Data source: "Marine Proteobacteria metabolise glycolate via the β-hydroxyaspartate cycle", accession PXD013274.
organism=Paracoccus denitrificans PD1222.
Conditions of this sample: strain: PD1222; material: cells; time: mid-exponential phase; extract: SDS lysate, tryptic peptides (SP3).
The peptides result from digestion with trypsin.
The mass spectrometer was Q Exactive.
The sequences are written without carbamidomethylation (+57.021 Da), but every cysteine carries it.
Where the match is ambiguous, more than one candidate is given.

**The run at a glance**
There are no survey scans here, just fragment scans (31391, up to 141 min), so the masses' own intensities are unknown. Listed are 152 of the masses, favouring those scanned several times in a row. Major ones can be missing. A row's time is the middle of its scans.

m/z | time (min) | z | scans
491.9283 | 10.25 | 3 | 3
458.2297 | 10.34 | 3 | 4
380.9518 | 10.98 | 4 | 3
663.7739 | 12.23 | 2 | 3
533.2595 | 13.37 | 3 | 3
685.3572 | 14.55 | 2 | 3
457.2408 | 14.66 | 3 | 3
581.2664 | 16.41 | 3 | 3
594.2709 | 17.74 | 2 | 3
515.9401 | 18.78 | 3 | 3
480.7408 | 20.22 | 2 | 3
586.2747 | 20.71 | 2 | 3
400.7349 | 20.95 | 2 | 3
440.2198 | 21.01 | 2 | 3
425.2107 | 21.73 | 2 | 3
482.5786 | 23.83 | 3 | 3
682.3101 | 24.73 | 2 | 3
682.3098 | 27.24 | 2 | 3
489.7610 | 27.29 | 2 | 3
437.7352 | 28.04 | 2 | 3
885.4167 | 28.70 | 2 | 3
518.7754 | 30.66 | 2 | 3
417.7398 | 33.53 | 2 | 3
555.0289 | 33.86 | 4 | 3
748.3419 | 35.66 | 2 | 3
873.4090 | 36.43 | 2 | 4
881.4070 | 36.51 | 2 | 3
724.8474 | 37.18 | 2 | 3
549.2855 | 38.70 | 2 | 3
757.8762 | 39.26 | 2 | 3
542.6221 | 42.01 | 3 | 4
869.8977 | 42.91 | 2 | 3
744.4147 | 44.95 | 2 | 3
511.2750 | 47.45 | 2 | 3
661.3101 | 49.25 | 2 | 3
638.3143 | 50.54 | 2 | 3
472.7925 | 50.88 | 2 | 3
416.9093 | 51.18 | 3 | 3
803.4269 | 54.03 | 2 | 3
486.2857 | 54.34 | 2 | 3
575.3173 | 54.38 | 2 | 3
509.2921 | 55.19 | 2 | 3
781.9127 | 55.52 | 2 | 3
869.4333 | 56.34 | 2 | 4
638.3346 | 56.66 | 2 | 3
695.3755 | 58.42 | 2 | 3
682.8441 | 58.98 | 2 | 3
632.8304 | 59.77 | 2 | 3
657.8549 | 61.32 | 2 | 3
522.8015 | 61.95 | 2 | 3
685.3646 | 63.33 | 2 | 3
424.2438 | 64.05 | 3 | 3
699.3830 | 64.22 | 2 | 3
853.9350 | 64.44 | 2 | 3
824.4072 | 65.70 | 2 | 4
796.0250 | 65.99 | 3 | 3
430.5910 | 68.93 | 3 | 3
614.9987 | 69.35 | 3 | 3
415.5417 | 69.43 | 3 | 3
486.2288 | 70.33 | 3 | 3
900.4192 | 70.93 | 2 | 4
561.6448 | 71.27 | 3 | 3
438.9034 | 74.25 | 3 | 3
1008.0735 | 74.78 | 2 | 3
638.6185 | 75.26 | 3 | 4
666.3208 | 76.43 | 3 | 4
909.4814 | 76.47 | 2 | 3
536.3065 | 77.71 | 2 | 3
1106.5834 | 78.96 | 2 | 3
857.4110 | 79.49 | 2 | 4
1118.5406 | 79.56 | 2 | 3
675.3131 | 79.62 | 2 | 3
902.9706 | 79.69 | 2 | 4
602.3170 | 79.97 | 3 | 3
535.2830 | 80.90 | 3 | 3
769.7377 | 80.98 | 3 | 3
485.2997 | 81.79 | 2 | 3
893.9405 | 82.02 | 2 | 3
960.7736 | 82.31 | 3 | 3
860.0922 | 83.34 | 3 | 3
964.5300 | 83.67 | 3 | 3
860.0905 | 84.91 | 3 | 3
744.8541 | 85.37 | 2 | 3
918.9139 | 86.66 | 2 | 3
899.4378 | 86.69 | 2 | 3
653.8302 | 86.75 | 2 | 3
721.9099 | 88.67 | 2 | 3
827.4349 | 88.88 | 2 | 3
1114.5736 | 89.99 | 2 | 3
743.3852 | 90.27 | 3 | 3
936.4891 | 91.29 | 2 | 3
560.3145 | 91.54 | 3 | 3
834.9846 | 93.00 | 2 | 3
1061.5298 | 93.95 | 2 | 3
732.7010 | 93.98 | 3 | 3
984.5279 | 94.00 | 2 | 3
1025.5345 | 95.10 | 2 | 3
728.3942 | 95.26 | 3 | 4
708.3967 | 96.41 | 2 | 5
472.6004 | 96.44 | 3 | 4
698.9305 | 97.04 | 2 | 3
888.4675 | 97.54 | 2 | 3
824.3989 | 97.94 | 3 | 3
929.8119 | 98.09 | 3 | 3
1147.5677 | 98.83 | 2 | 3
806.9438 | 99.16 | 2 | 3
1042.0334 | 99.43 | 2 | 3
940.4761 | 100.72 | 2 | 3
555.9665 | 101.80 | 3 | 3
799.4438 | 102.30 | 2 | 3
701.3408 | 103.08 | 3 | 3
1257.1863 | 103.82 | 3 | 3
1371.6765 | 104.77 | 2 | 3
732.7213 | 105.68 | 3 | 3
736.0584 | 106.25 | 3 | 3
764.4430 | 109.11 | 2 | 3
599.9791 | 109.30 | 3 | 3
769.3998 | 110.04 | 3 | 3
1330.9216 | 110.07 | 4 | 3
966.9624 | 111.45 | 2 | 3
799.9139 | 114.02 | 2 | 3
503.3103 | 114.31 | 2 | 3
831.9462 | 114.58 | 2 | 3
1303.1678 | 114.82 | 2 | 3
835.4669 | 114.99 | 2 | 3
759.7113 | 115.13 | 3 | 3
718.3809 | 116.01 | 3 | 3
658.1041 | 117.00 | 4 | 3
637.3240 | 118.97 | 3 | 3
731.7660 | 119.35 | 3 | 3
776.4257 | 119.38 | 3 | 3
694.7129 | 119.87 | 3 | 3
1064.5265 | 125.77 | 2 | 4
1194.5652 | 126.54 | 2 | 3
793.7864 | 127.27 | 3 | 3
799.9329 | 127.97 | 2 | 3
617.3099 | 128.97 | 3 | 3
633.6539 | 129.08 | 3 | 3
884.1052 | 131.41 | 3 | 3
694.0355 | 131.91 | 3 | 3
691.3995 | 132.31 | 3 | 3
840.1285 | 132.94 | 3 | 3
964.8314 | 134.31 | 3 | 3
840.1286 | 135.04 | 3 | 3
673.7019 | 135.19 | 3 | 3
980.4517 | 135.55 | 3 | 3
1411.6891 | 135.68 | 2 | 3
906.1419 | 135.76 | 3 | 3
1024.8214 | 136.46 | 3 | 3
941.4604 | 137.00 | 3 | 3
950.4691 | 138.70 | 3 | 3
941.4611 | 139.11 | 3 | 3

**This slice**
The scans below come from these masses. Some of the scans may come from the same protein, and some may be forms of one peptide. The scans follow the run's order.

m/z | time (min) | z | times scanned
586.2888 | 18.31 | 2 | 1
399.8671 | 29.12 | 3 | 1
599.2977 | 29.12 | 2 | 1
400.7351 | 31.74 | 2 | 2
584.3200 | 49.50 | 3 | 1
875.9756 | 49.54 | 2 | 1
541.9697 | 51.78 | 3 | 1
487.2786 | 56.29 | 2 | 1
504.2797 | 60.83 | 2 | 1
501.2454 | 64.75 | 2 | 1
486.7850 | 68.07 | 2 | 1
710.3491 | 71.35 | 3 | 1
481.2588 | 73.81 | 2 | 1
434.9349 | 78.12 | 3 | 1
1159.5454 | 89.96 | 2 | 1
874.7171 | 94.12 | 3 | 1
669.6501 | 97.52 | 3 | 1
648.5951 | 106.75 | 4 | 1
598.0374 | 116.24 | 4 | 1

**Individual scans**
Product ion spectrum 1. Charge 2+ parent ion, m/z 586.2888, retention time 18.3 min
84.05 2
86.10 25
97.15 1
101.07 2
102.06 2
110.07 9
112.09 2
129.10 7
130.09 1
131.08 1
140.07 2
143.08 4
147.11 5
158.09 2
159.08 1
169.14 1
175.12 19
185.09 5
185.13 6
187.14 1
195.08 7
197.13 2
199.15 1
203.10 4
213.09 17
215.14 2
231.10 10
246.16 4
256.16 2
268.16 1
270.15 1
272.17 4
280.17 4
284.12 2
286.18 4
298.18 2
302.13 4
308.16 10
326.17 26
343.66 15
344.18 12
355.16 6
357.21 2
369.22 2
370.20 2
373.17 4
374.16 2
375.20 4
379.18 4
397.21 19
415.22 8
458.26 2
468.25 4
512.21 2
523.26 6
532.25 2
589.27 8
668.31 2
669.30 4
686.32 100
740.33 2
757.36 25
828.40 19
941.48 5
Assigned peaks: 84.05 (imm. E-H2O); 86.10 (imm. L/I); 101.07 (imm. Q); 102.06 (a(1)); 112.09 (imm. R-NH3); 143.08 (internal-AA); 158.09 (y(1)-NH3); 175.12 (y(1)); 185.13 (internal-LA); 187.14 (internal-TL-CO); 197.13 (internal-TL-H2O); 203.10 (a(2)); 213.09 (b(2)-H2O); 215.14 (internal-TL); 231.10 (b(2)); 256.16 (internal-LAA); 268.16 (internal-TLA-H2O); 286.18 (internal-TLA); 326.17 (b(3)-H2O); 343.66 (y(7)++); 344.18 (b(3)); 357.21 (internal-TLAA); 379.18 (y(8)++); 397.21 (b(4)-H2O); 415.22 (b(4)); 468.25 (b(5)-H2O); 512.21 (internal-PGGGQD); 532.25 (y(5)); 589.27 (y(6)); 668.31 (y(7)-H2O); 669.30 (y(7)-NH3); 686.32 (y(7)); 740.33 (y(8)-NH3); 757.36 (y(8)); 828.40 (y(9)); 941.48 (y(10))
Peptide candidates:
1. ETLAAPGGGQDR (99%)

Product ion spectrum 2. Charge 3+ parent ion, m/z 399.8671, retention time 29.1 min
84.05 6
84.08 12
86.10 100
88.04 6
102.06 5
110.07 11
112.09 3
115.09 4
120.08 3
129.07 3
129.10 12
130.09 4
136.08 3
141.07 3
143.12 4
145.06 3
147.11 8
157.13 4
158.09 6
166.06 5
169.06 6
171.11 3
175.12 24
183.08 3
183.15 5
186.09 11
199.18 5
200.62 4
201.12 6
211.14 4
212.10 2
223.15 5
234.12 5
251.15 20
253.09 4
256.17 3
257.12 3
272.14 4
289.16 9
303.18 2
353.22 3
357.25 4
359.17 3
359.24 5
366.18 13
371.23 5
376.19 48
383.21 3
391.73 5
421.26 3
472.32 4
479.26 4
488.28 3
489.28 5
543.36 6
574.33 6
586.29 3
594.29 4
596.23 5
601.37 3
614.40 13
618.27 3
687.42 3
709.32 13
Assigned peaks: 86.10 (imm. L/I); 88.04 (imm. D); 110.07 (imm. H); 112.09 (imm. R-NH3); 158.09 (y(1)-NH3); 175.12 (y(1)); 201.12 (internal-LS); 223.15 (a(2)); 251.15 (b(2)); 253.09 (internal-HD); 272.14 (y(2)-NH3); 289.16 (y(2)); 359.17 (y(3)-NH3); 366.18 (b(3)); 376.19 (y(3)); 479.26 (b(4)); 489.28 (y(4)); 586.29 (y(5)-H2O); 594.29 (b(5)); 709.32 (b(6))
Peptide candidates:
1. LHDLDDLSNR (99%)

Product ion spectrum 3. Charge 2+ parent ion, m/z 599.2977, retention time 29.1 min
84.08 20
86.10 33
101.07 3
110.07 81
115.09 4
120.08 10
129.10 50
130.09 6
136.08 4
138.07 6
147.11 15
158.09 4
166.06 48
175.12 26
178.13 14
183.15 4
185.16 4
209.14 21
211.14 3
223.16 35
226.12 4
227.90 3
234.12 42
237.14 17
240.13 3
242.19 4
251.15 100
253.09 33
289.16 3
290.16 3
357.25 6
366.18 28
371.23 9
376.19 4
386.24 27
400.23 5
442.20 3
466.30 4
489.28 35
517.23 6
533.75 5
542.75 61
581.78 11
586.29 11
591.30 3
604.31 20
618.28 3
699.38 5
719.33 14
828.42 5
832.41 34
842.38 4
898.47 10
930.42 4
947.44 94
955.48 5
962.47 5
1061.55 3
Same neutral mass as scan 2, in a different charge state and at about the same time. Shared peaks include that scan's b(2), b(3), y(1), y(2), y(3) and y(4).
Assigned peaks: 86.10 (imm. L/I); 110.07 (imm. H); 158.09 (y(1)-NH3); 175.12 (y(1)); 223.16 (a(2)); 251.15 (b(2)); 253.09 (internal-HD); 289.16 (y(2)); 366.18 (b(3)); 376.19 (y(3)); 489.28 (y(4)); 533.75 (y(9)-H2O++); 542.75 (y(9)++); 586.29 (y(5)-H2O); 604.31 (y(5)); 719.33 (y(6)); 832.41 (y(7)); 930.42 (y(8)-NH3); 947.44 (y(8))
Peptide candidates:
1. LHDLDDLSNR (99%)

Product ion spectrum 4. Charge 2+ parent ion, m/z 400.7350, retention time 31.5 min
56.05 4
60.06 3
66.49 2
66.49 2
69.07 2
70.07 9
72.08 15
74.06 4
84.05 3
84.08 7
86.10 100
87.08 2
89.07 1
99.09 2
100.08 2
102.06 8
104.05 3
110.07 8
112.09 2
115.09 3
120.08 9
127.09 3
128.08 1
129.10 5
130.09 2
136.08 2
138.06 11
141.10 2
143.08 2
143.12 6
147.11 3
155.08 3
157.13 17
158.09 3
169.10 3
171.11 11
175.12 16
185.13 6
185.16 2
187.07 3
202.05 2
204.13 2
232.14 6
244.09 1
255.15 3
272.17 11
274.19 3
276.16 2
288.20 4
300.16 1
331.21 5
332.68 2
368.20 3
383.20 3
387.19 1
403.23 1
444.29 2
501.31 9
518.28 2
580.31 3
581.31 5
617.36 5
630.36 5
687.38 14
Assigned peaks: 72.08 (imm. V); 84.05 (imm. E-H2O); 86.10 (imm. L/I); 102.06 (imm. E); 112.09 (imm. R-NH3); 143.12 (a(2)); 158.09 (y(1)-NH3); 171.11 (b(2)); 175.12 (y(1)); 187.07 (internal-GE); 232.14 (y(2)); 244.09 (internal-GEG); 300.16 (b(3)); 331.21 (y(3)); 444.29 (y(4)); 501.31 (y(5)); 630.36 (y(6)); 687.38 (y(7))
Peptide candidates:
1. LGEGLVGR (99%)

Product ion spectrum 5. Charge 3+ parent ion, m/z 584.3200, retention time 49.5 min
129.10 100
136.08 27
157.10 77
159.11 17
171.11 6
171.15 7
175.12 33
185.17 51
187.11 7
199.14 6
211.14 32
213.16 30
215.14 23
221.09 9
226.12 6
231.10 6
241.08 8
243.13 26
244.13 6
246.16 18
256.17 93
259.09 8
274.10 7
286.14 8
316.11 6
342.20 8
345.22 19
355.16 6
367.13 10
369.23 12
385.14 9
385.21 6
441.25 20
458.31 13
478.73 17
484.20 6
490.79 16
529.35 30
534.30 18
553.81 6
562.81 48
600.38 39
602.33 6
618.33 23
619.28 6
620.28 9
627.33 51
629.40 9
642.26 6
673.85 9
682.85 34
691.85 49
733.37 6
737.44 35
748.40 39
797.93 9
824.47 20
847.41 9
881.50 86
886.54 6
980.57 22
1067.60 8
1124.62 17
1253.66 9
Assigned peaks: 129.10 (a(2)); 157.10 (b(2)); 159.11 (internal-SV-CO); 171.11 (internal-VA); 171.15 (internal-VV-CO); 175.12 (y(1)); 185.17 (internal-VL-CO); 187.11 (internal-SV); 199.14 (internal-VV); 213.16 (internal-VL); 215.14 (internal-LE-CO); 231.10 (internal-EE-CO); 241.08 (internal-EE-H2O); 243.13 (internal-LE); 246.16 (y(2)); 256.17 (b(3)); 259.09 (internal-EE); 274.10 (internal-EGS); 316.11 (internal-EEG); 342.20 (internal-VLE); 345.22 (y(3)); 369.23 (y(7)++); 441.25 (y(9)++); 458.31 (y(4)); 490.79 (y(10)++); 529.35 (y(5)); 534.30 (y(11)++); 553.81 (y(12)-H2O++); 562.81 (y(12)++); 600.38 (y(6)); 618.33 (y(13)-H2O++); 627.33 (b(6)); 682.85 (y(14)-H2O++); 691.85 (y(14)++); 737.44 (y(7)); 748.40 (y(15)++); 797.93 (y(16)++); 824.47 (y(8)); 881.50 (y(9)); 980.57 (y(10)); 1067.60 (y(11)); 1124.62 (y(12)); 1253.66 (y(13))
Peptide candidates:
1. GVVLEEGSVGSHAAIVAR (99%)

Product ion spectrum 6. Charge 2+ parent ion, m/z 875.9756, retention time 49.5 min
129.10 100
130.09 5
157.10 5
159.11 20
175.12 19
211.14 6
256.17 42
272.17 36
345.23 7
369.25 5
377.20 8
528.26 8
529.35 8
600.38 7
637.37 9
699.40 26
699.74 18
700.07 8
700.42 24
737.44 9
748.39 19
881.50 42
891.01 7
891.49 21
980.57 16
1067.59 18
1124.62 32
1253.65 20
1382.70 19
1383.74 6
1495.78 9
Same neutral mass as scan 5, at another charge and at about the same time. The peaks in common include that scan's y(6), y(7), y(9), y(10), y(11), y(12), y(13) and y(15)++.
Assigned peaks: 129.10 (a(2)); 157.10 (b(2)); 175.12 (y(1)); 256.17 (b(3)); 345.23 (y(3)); 369.25 (b(4)); 529.35 (y(5)); 600.38 (y(6)); 737.44 (y(7)); 748.39 (y(15)++); 881.50 (y(9)); 980.57 (y(10)); 1067.59 (y(11)); 1124.62 (y(12)); 1253.65 (y(13)); 1382.70 (y(14)); 1495.78 (y(15))
Peptide candidates:
1. GVVLEEGSVGSHAAIVAR (99%)

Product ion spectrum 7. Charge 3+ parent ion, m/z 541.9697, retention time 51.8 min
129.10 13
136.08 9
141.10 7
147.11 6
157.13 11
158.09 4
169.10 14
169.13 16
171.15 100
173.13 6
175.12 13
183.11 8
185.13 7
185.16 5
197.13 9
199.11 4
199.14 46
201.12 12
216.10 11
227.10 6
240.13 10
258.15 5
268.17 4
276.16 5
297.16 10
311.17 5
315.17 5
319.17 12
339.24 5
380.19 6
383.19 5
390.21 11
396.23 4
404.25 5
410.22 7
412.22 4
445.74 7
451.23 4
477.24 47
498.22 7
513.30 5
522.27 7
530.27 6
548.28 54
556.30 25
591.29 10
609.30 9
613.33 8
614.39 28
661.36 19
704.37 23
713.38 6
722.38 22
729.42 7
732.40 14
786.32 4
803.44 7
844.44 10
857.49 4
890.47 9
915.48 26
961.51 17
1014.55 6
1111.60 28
Assigned peaks: 129.10 (y(1)-H2O); 147.11 (y(1)); 169.13 (internal-PV-CO); 171.15 (a(2)); 173.13 (internal-VT-CO); 183.11 (internal-VT-H2O); 197.13 (internal-PV); 199.14 (b(2)); 201.12 (internal-VT); 216.10 (internal-TN); 258.15 (y(2)-H2O); 268.17 (internal-PVA); 276.16 (y(2)); 297.16 (internal-VTN-H2O); 311.17 (internal-NPV); 315.17 (internal-VTN); 339.24 (internal-PLK); 383.19 (internal-PVAD); 404.25 (y(3)); 412.22 (internal-VTNP); 498.22 (internal-PVADD); 513.30 (b(5)); 556.30 (y(10)++); 613.33 (y(11)++); 614.39 (y(5)); 704.37 (y(13)-H2O++); 713.38 (y(13)++); 729.42 (y(6)); 844.44 (y(7)); 915.48 (y(8)); 1014.55 (y(9)); 1111.60 (y(10))
Peptide candidates:
1. VVVTNPVADDPLKEK (99%)
Probable co-eluting peptide: IEHAASLPAALASAGSR [z=3] - 175.12 (y(1)); 319.17 (y(3)); 380.19 (b(3)); 390.21 (y(4)); 451.23 (b(4)); 477.24 (y(5)); 522.27 (b(5)); 548.28 (y(6)); 609.30 (b(6)); 661.36 (y(7)); 722.38 (b(7)); 732.40 (y(8)); 803.44 (y(9)); 890.47 (b(9)); 961.51 (b(10))

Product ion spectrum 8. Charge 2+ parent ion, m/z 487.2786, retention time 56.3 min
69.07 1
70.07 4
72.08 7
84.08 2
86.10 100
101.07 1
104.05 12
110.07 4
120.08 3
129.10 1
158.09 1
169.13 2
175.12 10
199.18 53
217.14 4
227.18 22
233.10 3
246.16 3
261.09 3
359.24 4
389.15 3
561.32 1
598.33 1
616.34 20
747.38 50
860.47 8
Assigned peaks: 86.10 (imm. L/I); 101.07 (imm. Q); 104.05 (imm. M); 158.09 (y(1)-NH3); 175.12 (y(1)); 199.18 (a(2)); 227.18 (b(2)); 233.10 (internal-ME-CO); 246.16 (y(2)); 261.09 (internal-ME); 359.24 (y(3)); 389.15 (internal-MEQ); 598.33 (y(5)-H2O); 616.34 (y(5)); 747.38 (y(6)); 860.47 (y(7))
Peptide candidates:
1. LLMEQLAR (99%)

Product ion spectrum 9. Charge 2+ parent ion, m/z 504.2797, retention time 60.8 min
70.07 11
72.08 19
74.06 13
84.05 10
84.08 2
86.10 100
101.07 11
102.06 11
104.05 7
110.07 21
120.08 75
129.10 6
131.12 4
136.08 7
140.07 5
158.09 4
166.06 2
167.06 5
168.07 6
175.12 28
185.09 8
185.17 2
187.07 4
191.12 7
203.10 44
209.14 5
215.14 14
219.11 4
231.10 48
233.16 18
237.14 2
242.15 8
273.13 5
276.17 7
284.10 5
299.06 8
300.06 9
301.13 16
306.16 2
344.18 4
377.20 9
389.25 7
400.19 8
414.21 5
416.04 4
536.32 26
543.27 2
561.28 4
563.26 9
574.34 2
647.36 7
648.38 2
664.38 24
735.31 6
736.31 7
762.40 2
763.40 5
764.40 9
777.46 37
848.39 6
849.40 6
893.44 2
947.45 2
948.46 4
Assigned peaks: 74.06 (a(1)); 84.05 (imm. E-H2O); 86.10 (imm. L/I); 101.07 (imm. Q); 102.06 (imm. E); 120.08 (imm. F); 158.09 (y(1)-NH3); 175.12 (y(1)); 203.10 (a(2)); 215.14 (internal-LT); 231.10 (b(2)); 242.15 (internal-LQ); 276.17 (y(2)); 344.18 (b(3)); 389.25 (y(3)); 536.32 (y(4)); 647.36 (y(5)-NH3); 664.38 (y(5)); 777.46 (y(6))
Peptide candidates:
1. TELQFLTR (99%)

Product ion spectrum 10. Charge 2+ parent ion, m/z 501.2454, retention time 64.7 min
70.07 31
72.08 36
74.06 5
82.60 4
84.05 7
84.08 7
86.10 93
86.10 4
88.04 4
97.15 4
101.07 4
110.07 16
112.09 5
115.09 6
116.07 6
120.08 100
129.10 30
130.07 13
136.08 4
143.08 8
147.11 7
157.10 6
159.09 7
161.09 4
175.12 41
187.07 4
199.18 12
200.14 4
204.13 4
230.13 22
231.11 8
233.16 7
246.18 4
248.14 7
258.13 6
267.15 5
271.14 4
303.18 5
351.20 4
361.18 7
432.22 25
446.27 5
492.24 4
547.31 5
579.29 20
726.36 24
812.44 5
Assigned peaks: 84.05 (imm. Q-NH3); 88.04 (imm. D); 101.07 (a(1)); 112.09 (imm. R-NH3); 120.08 (imm. F); 175.12 (y(1)); 248.14 (a(2)); 258.13 (b(2)-H2O); 361.18 (y(3)); 432.22 (y(4)); 492.24 (precursor-H2O++); 579.29 (y(5)); 726.36 (y(6))
Peptide candidates:
1. QFFFAADR (99%)

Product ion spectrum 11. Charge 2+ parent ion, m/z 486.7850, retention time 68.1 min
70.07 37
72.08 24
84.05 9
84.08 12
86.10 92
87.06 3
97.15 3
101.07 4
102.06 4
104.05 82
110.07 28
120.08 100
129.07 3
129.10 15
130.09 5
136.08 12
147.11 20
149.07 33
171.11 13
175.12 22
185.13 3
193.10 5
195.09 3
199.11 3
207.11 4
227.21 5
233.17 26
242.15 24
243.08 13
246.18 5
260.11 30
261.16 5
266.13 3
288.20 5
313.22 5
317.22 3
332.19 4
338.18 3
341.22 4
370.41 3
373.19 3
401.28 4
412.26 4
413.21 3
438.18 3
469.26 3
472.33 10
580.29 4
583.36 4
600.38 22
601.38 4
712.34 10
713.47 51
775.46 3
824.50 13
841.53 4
Assigned peaks: 84.05 (imm. Q-NH3); 86.10 (imm. L/I); 101.07 (imm. Q); 104.05 (imm. M); 175.12 (y(1)); 185.13 (internal-AL); 242.15 (internal-QL); 243.08 (b(2)-NH3); 260.11 (b(2)); 288.20 (y(2)); 373.19 (b(3)); 401.28 (y(3)); 472.33 (y(4)); 583.36 (y(5)-NH3); 600.38 (y(5)); 713.47 (y(6)); 824.50 (y(7)-NH3); 841.53 (y(7))
Peptide candidates:
1. MQLQALIR (99%)

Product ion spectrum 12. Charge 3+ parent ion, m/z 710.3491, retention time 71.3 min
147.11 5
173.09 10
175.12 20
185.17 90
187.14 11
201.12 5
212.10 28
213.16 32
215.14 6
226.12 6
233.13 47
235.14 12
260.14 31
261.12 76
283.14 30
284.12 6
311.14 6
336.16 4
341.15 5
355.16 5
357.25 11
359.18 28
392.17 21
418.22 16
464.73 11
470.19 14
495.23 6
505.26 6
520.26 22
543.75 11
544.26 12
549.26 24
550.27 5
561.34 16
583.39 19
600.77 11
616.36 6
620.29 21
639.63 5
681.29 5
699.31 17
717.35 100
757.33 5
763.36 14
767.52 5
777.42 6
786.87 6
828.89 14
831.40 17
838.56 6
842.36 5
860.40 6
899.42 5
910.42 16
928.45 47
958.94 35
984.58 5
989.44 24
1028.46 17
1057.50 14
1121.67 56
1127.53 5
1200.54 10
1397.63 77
Assigned peaks: 175.12 (y(1)); 185.17 (a(2)); 212.10 (internal-PN); 213.16 (b(2)); 226.12 (internal-PQ); 233.13 (internal-PY-CO); 260.14 (internal-MK); 261.12 (internal-PY); 341.15 (internal-PQD); 359.18 (y(6)++); 392.17 (internal-PYM); 418.22 (y(3)); 464.73 (y(8)++); 470.19 (internal-PQDE); 520.26 (internal-PYMK); 549.26 (y(4)); 620.29 (y(5)); 639.63 (y(16)+++); 681.29 (internal-PQDEPN); 699.31 (y(12)++); 717.35 (y(6)); 763.36 (y(13)++); 828.89 (y(14)++); 831.40 (y(7)); 910.42 (y(15)++); 928.45 (y(8)); 958.94 (y(16)++); 1057.50 (y(9)); 1397.63 (y(12))
Peptide candidates:
1. VLPYMKPQDEPNPAMGWR (99%)

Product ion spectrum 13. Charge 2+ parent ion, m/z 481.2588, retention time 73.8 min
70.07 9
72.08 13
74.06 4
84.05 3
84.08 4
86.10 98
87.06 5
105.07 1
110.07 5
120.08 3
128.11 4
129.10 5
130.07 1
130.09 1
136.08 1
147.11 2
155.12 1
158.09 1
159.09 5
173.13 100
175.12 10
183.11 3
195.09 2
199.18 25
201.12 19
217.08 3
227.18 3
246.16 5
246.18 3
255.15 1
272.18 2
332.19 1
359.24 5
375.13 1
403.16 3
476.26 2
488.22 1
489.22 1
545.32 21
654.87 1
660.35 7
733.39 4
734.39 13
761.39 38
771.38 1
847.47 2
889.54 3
Assigned peaks: 74.06 (imm. T); 86.10 (imm. L/I); 158.09 (y(1)-NH3); 159.09 (imm. W); 173.13 (a(2)); 175.12 (y(1)); 183.11 (b(2)-H2O); 201.12 (b(2)); 217.08 (internal-TD); 246.16 (y(2)); 359.24 (y(3)); 403.16 (internal-TDW); 545.32 (y(4)); 660.35 (y(5)); 761.39 (y(6))
Peptide candidates:
1. SITDWLAR (99%)

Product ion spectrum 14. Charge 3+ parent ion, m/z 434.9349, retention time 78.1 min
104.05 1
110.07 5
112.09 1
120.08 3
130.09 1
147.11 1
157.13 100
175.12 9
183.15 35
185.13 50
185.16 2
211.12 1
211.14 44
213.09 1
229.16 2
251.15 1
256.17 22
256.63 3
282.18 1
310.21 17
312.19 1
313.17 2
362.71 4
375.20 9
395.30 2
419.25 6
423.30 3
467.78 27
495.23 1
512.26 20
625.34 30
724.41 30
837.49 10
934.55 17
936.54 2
Assigned peaks: 110.07 (imm. H); 112.09 (imm. R-NH3); 157.13 (a(2)); 175.12 (y(1)); 183.15 (internal-IP-CO); 185.13 (b(2)); 211.14 (internal-IP); 251.15 (internal-IH); 256.17 (b(3)); 256.63 (y(4)++); 282.18 (internal-AIP); 310.21 (internal-PLV); 313.17 (y(5)++); 362.71 (y(6)++); 375.20 (y(3)); 419.25 (y(7)++); 423.30 (internal-IPLV); 467.78 (y(8)++); 495.23 (y(4)-NH3); 512.26 (y(4)); 625.34 (y(5)); 724.41 (y(6)); 837.49 (y(7)); 934.55 (y(8))
Peptide candidates:
1. ALAIPLVIHAER (99%)

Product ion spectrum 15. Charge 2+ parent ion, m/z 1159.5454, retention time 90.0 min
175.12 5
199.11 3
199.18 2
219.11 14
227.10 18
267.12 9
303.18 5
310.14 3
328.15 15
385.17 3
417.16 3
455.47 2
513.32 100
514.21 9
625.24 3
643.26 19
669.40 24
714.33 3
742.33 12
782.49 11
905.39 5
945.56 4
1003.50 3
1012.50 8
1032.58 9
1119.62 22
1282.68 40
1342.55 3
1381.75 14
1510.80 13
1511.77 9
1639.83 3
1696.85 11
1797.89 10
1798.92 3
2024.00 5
Assigned peaks: 175.12 (y(1)); 199.11 (internal-PE-CO); 227.10 (internal-PE); 267.12 (a(2)); 303.18 (y(2)); 310.14 (internal-PET-H2O); 328.15 (internal-PET); 385.17 (internal-PETG); 417.16 (internal-ETGE); 513.32 (y(4)); 514.21 (internal-PETGE); 643.26 (internal-PETGEE); 669.40 (y(6)); 782.49 (y(7)); 945.56 (y(8)); 1003.50 (y(18)-H2O++); 1012.50 (y(18)++); 1032.58 (y(9)); 1119.62 (y(10)); 1282.68 (y(11)); 1381.75 (y(12)); 1510.80 (y(13)); 1639.83 (y(14)); 1696.85 (y(15)); 1797.89 (y(16)); 2024.00 (y(18))
Peptide candidates:
1. YMPETGEEVYSSYLGVPIQR (90%)

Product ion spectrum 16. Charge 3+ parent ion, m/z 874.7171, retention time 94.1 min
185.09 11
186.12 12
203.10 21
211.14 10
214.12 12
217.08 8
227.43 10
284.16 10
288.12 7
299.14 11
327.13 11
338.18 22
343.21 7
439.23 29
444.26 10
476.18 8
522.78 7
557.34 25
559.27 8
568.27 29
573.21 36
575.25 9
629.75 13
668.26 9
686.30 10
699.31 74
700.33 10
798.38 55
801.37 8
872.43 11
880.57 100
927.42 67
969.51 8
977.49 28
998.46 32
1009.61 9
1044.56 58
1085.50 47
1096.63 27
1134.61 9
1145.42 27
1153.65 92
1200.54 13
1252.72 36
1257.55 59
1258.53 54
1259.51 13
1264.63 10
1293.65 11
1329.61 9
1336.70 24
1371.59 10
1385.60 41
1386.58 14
Assigned peaks: 185.09 (b(2)-H2O); 203.10 (b(2)); 217.08 (internal-TD); 284.16 (b(3)-H2O); 288.12 (internal-ATD); 338.18 (y(2)); 439.23 (y(3)); 568.27 (y(4)); 699.31 (y(5)); 798.38 (y(6)); 801.37 (b(8)-H2O); 872.43 (b(9)-H2O); 927.42 (y(7)); 998.46 (y(8)); 1085.50 (y(9)); 1200.54 (y(10)); 1257.55 (y(11)); 1385.60 (y(13))
Peptide candidates:
1. TTVDSMLAATDMGAGDSAEVMETYR (99%)
Probable co-eluting peptide: GGHATEDTCTDLLVGSEPLILTAPR [z=3] - 343.21 (y(3)); 557.34 (y(5)); 668.26 (b(7)); 880.57 (y(8)); 1009.61 (y(9)); 1096.63 (y(10)); 1145.42 (b(11)); 1153.65 (y(11)); 1252.72 (y(12)); 1371.59 (b(13))

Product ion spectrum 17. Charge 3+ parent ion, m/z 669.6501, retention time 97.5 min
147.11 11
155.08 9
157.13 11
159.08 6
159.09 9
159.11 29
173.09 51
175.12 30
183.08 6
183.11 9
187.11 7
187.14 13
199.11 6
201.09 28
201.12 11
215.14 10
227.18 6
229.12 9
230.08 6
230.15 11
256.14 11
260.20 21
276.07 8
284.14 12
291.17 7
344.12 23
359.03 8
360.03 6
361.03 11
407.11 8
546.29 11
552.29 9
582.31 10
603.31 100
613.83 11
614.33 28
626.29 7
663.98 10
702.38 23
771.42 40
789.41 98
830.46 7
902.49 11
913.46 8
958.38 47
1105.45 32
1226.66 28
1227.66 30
Assigned peaks: 147.11 (y(1)); 159.11 (internal-SV-CO); 183.11 (internal-IS-H2O); 187.11 (internal-SV); 201.12 (internal-IS); 229.12 (internal-DL); 230.08 (internal-ND); 260.20 (y(2)); 276.07 (internal-CD); 344.12 (internal-GGND); 407.11 (internal-MCD); 546.29 (y(5)); 552.29 (b(4)); 603.31 (y(6)); 663.98 (precursor-NH3+++); 702.38 (y(7)); 789.41 (y(8)); 902.49 (y(9)); 958.38 (b(7)); 1105.45 (b(8))
Peptide candidates:
1. KFFEMCDFISVGGNDLK (99%)

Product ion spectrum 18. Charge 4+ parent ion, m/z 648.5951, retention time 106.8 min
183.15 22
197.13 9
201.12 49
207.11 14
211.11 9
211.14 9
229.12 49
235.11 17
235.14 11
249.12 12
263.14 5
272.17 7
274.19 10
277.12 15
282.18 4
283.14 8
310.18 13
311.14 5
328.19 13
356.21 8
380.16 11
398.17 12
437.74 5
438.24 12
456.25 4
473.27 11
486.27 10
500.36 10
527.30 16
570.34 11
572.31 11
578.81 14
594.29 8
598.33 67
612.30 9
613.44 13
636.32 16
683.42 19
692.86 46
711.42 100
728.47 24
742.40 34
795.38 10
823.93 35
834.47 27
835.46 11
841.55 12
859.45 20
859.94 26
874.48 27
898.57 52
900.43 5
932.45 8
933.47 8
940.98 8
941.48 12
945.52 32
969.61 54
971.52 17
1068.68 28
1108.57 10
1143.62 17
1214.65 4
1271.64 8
Assigned peaks: 197.13 (internal-PV); 207.11 (internal-YA-CO); 235.11 (internal-YA); 235.14 (internal-YV-CO); 263.14 (internal-YV); 356.21 (b(7)++); 398.17 (internal-YAY); 437.74 (b(8)++); 456.25 (b(4)); 473.27 (b(9)++); 486.27 (y(8)++); 527.30 (b(5)); 570.34 (a(6)); 578.81 (y(10)++); 598.33 (b(6)); 636.32 (y(11)++); 683.42 (a(7)); 692.86 (y(12)++); 711.42 (b(7)); 742.40 (y(13)++); 823.93 (y(14)++); 834.47 (y(7)); 859.45 (y(15)++); 874.48 (b(8)); 940.98 (y(16)++); 941.48 (y(16)++ M+1); 945.52 (b(9)); 971.52 (y(8)); 1108.57 (b(10)); 1271.64 (y(11))
Peptide candidates:
1. RGELAALYAYVLDNAHGKPVMFR (99%)
Probable co-eluting peptide: EVVAGLDILIVR [z=2] - 229.12 (b(2)); 274.19 (y(2)); 328.19 (b(3)); 500.36 (y(4)); 613.44 (y(5)); 728.47 (y(6)); 841.55 (y(7)); 898.57 (y(8)); 969.61 (y(9)); 1068.68 (y(10))

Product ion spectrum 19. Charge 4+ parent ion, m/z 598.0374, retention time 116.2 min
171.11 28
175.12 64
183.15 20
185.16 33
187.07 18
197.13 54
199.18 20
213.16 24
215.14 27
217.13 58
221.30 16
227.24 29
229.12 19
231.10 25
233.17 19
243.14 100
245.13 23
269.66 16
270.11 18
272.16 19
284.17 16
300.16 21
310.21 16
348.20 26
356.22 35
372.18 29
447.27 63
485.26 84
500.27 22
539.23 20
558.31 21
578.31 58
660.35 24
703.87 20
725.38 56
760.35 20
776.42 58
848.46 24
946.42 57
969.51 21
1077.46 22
Assigned peaks: 183.15 (a(2)); 284.17 (y(2)); 348.20 (b(3)); 372.18 (y(6)-NH3++); 447.27 (b(4)); 485.26 (b(8)++); 539.23 (y(9)++); 578.31 (b(5)); 725.38 (b(6)); 760.35 (y(6)); 946.42 (y(8)); 969.51 (b(8)); 1077.46 (y(9))
Peptide candidates:
1. PLHVMFPFITEMGEFEEAHK (90%)

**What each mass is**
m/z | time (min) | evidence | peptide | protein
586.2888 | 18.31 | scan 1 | ETLAAPGGGQDR | phosphoenolpyruvate--protein phosphotransferase (A1B0D0)
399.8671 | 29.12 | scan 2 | LHDLDDLSNR | phosphoenolpyruvate--protein phosphotransferase (A1B0D0)
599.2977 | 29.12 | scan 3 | LHDLDDLSNR | phosphoenolpyruvate--protein phosphotransferase (A1B0D0)
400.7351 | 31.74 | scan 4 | LGEGLVGR | phosphoenolpyruvate--protein phosphotransferase (A1B0D0)
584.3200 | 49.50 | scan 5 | GVVLEEGSVGSHAAIVAR | phosphoenolpyruvate--protein phosphotransferase (A1B0D0)
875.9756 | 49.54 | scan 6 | GVVLEEGSVGSHAAIVAR | phosphoenolpyruvate--protein phosphotransferase (A1B0D0)
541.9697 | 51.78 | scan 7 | VVVTNPVADDPLKEK | phosphoenolpyruvate--protein phosphotransferase (A1B0D0)
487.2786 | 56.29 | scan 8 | LLMEQLAR | phosphoenolpyruvate--protein phosphotransferase (A1B0D0)
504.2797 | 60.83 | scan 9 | TELQFLTR | phosphoenolpyruvate--protein phosphotransferase (A1B0D0)
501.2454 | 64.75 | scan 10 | QFFFAADR | phosphoenolpyruvate--protein phosphotransferase (A1B0D0)
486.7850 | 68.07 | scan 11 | MQLQALIR | phosphoenolpyruvate--protein phosphotransferase (A1B0D0)
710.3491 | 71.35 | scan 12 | VLPYMKPQDEPNPAMGWR | phosphoenolpyruvate--protein phosphotransferase (A1B0D0)
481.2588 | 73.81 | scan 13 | SITDWLAR | phosphoenolpyruvate--protein phosphotransferase (A1B0D0)
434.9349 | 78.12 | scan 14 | ALAIPLVIHAER | phosphoenolpyruvate--protein phosphotransferase (A1B0D0)
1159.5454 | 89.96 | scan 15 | YMPETGEEVYSSYLGVPIQR | phosphoenolpyruvate--protein phosphotransferase (A1B0D0)
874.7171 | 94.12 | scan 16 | TTVDSMLAATDMGAGDSAEVMETYR | phosphoenolpyruvate--protein phosphotransferase (A1B0D0)
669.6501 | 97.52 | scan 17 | KFFEMCDFISVGGNDLK | phosphoenolpyruvate--protein phosphotransferase (A1B0D0)
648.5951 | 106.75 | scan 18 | RGELAALYAYVLDNAHGKPVMFR | phosphoenolpyruvate--protein phosphotransferase (A1B0D0)
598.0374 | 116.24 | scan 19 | PLHVMFPFITEMGEFEEAHK | phosphoenolpyruvate--protein phosphotransferase (A1B0D0)

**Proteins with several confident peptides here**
- Scans 1, 2, 3, 4, 5, 6, 7, 8, 9, 10, 11, 12, 13, 14, 15, 16, 17, 18 and 19: 17 peptides of phosphoenolpyruvate--protein phosphotransferase (Pden_0863, A1B0D0). These scans cover residues 18-29, 77-84, 105-124, 205-219, 231-255, 304-313, 354-383, 473-480, 486-508, 517-534, 548-555, 561-588, 617-641 and 739-746 of its 747 residues.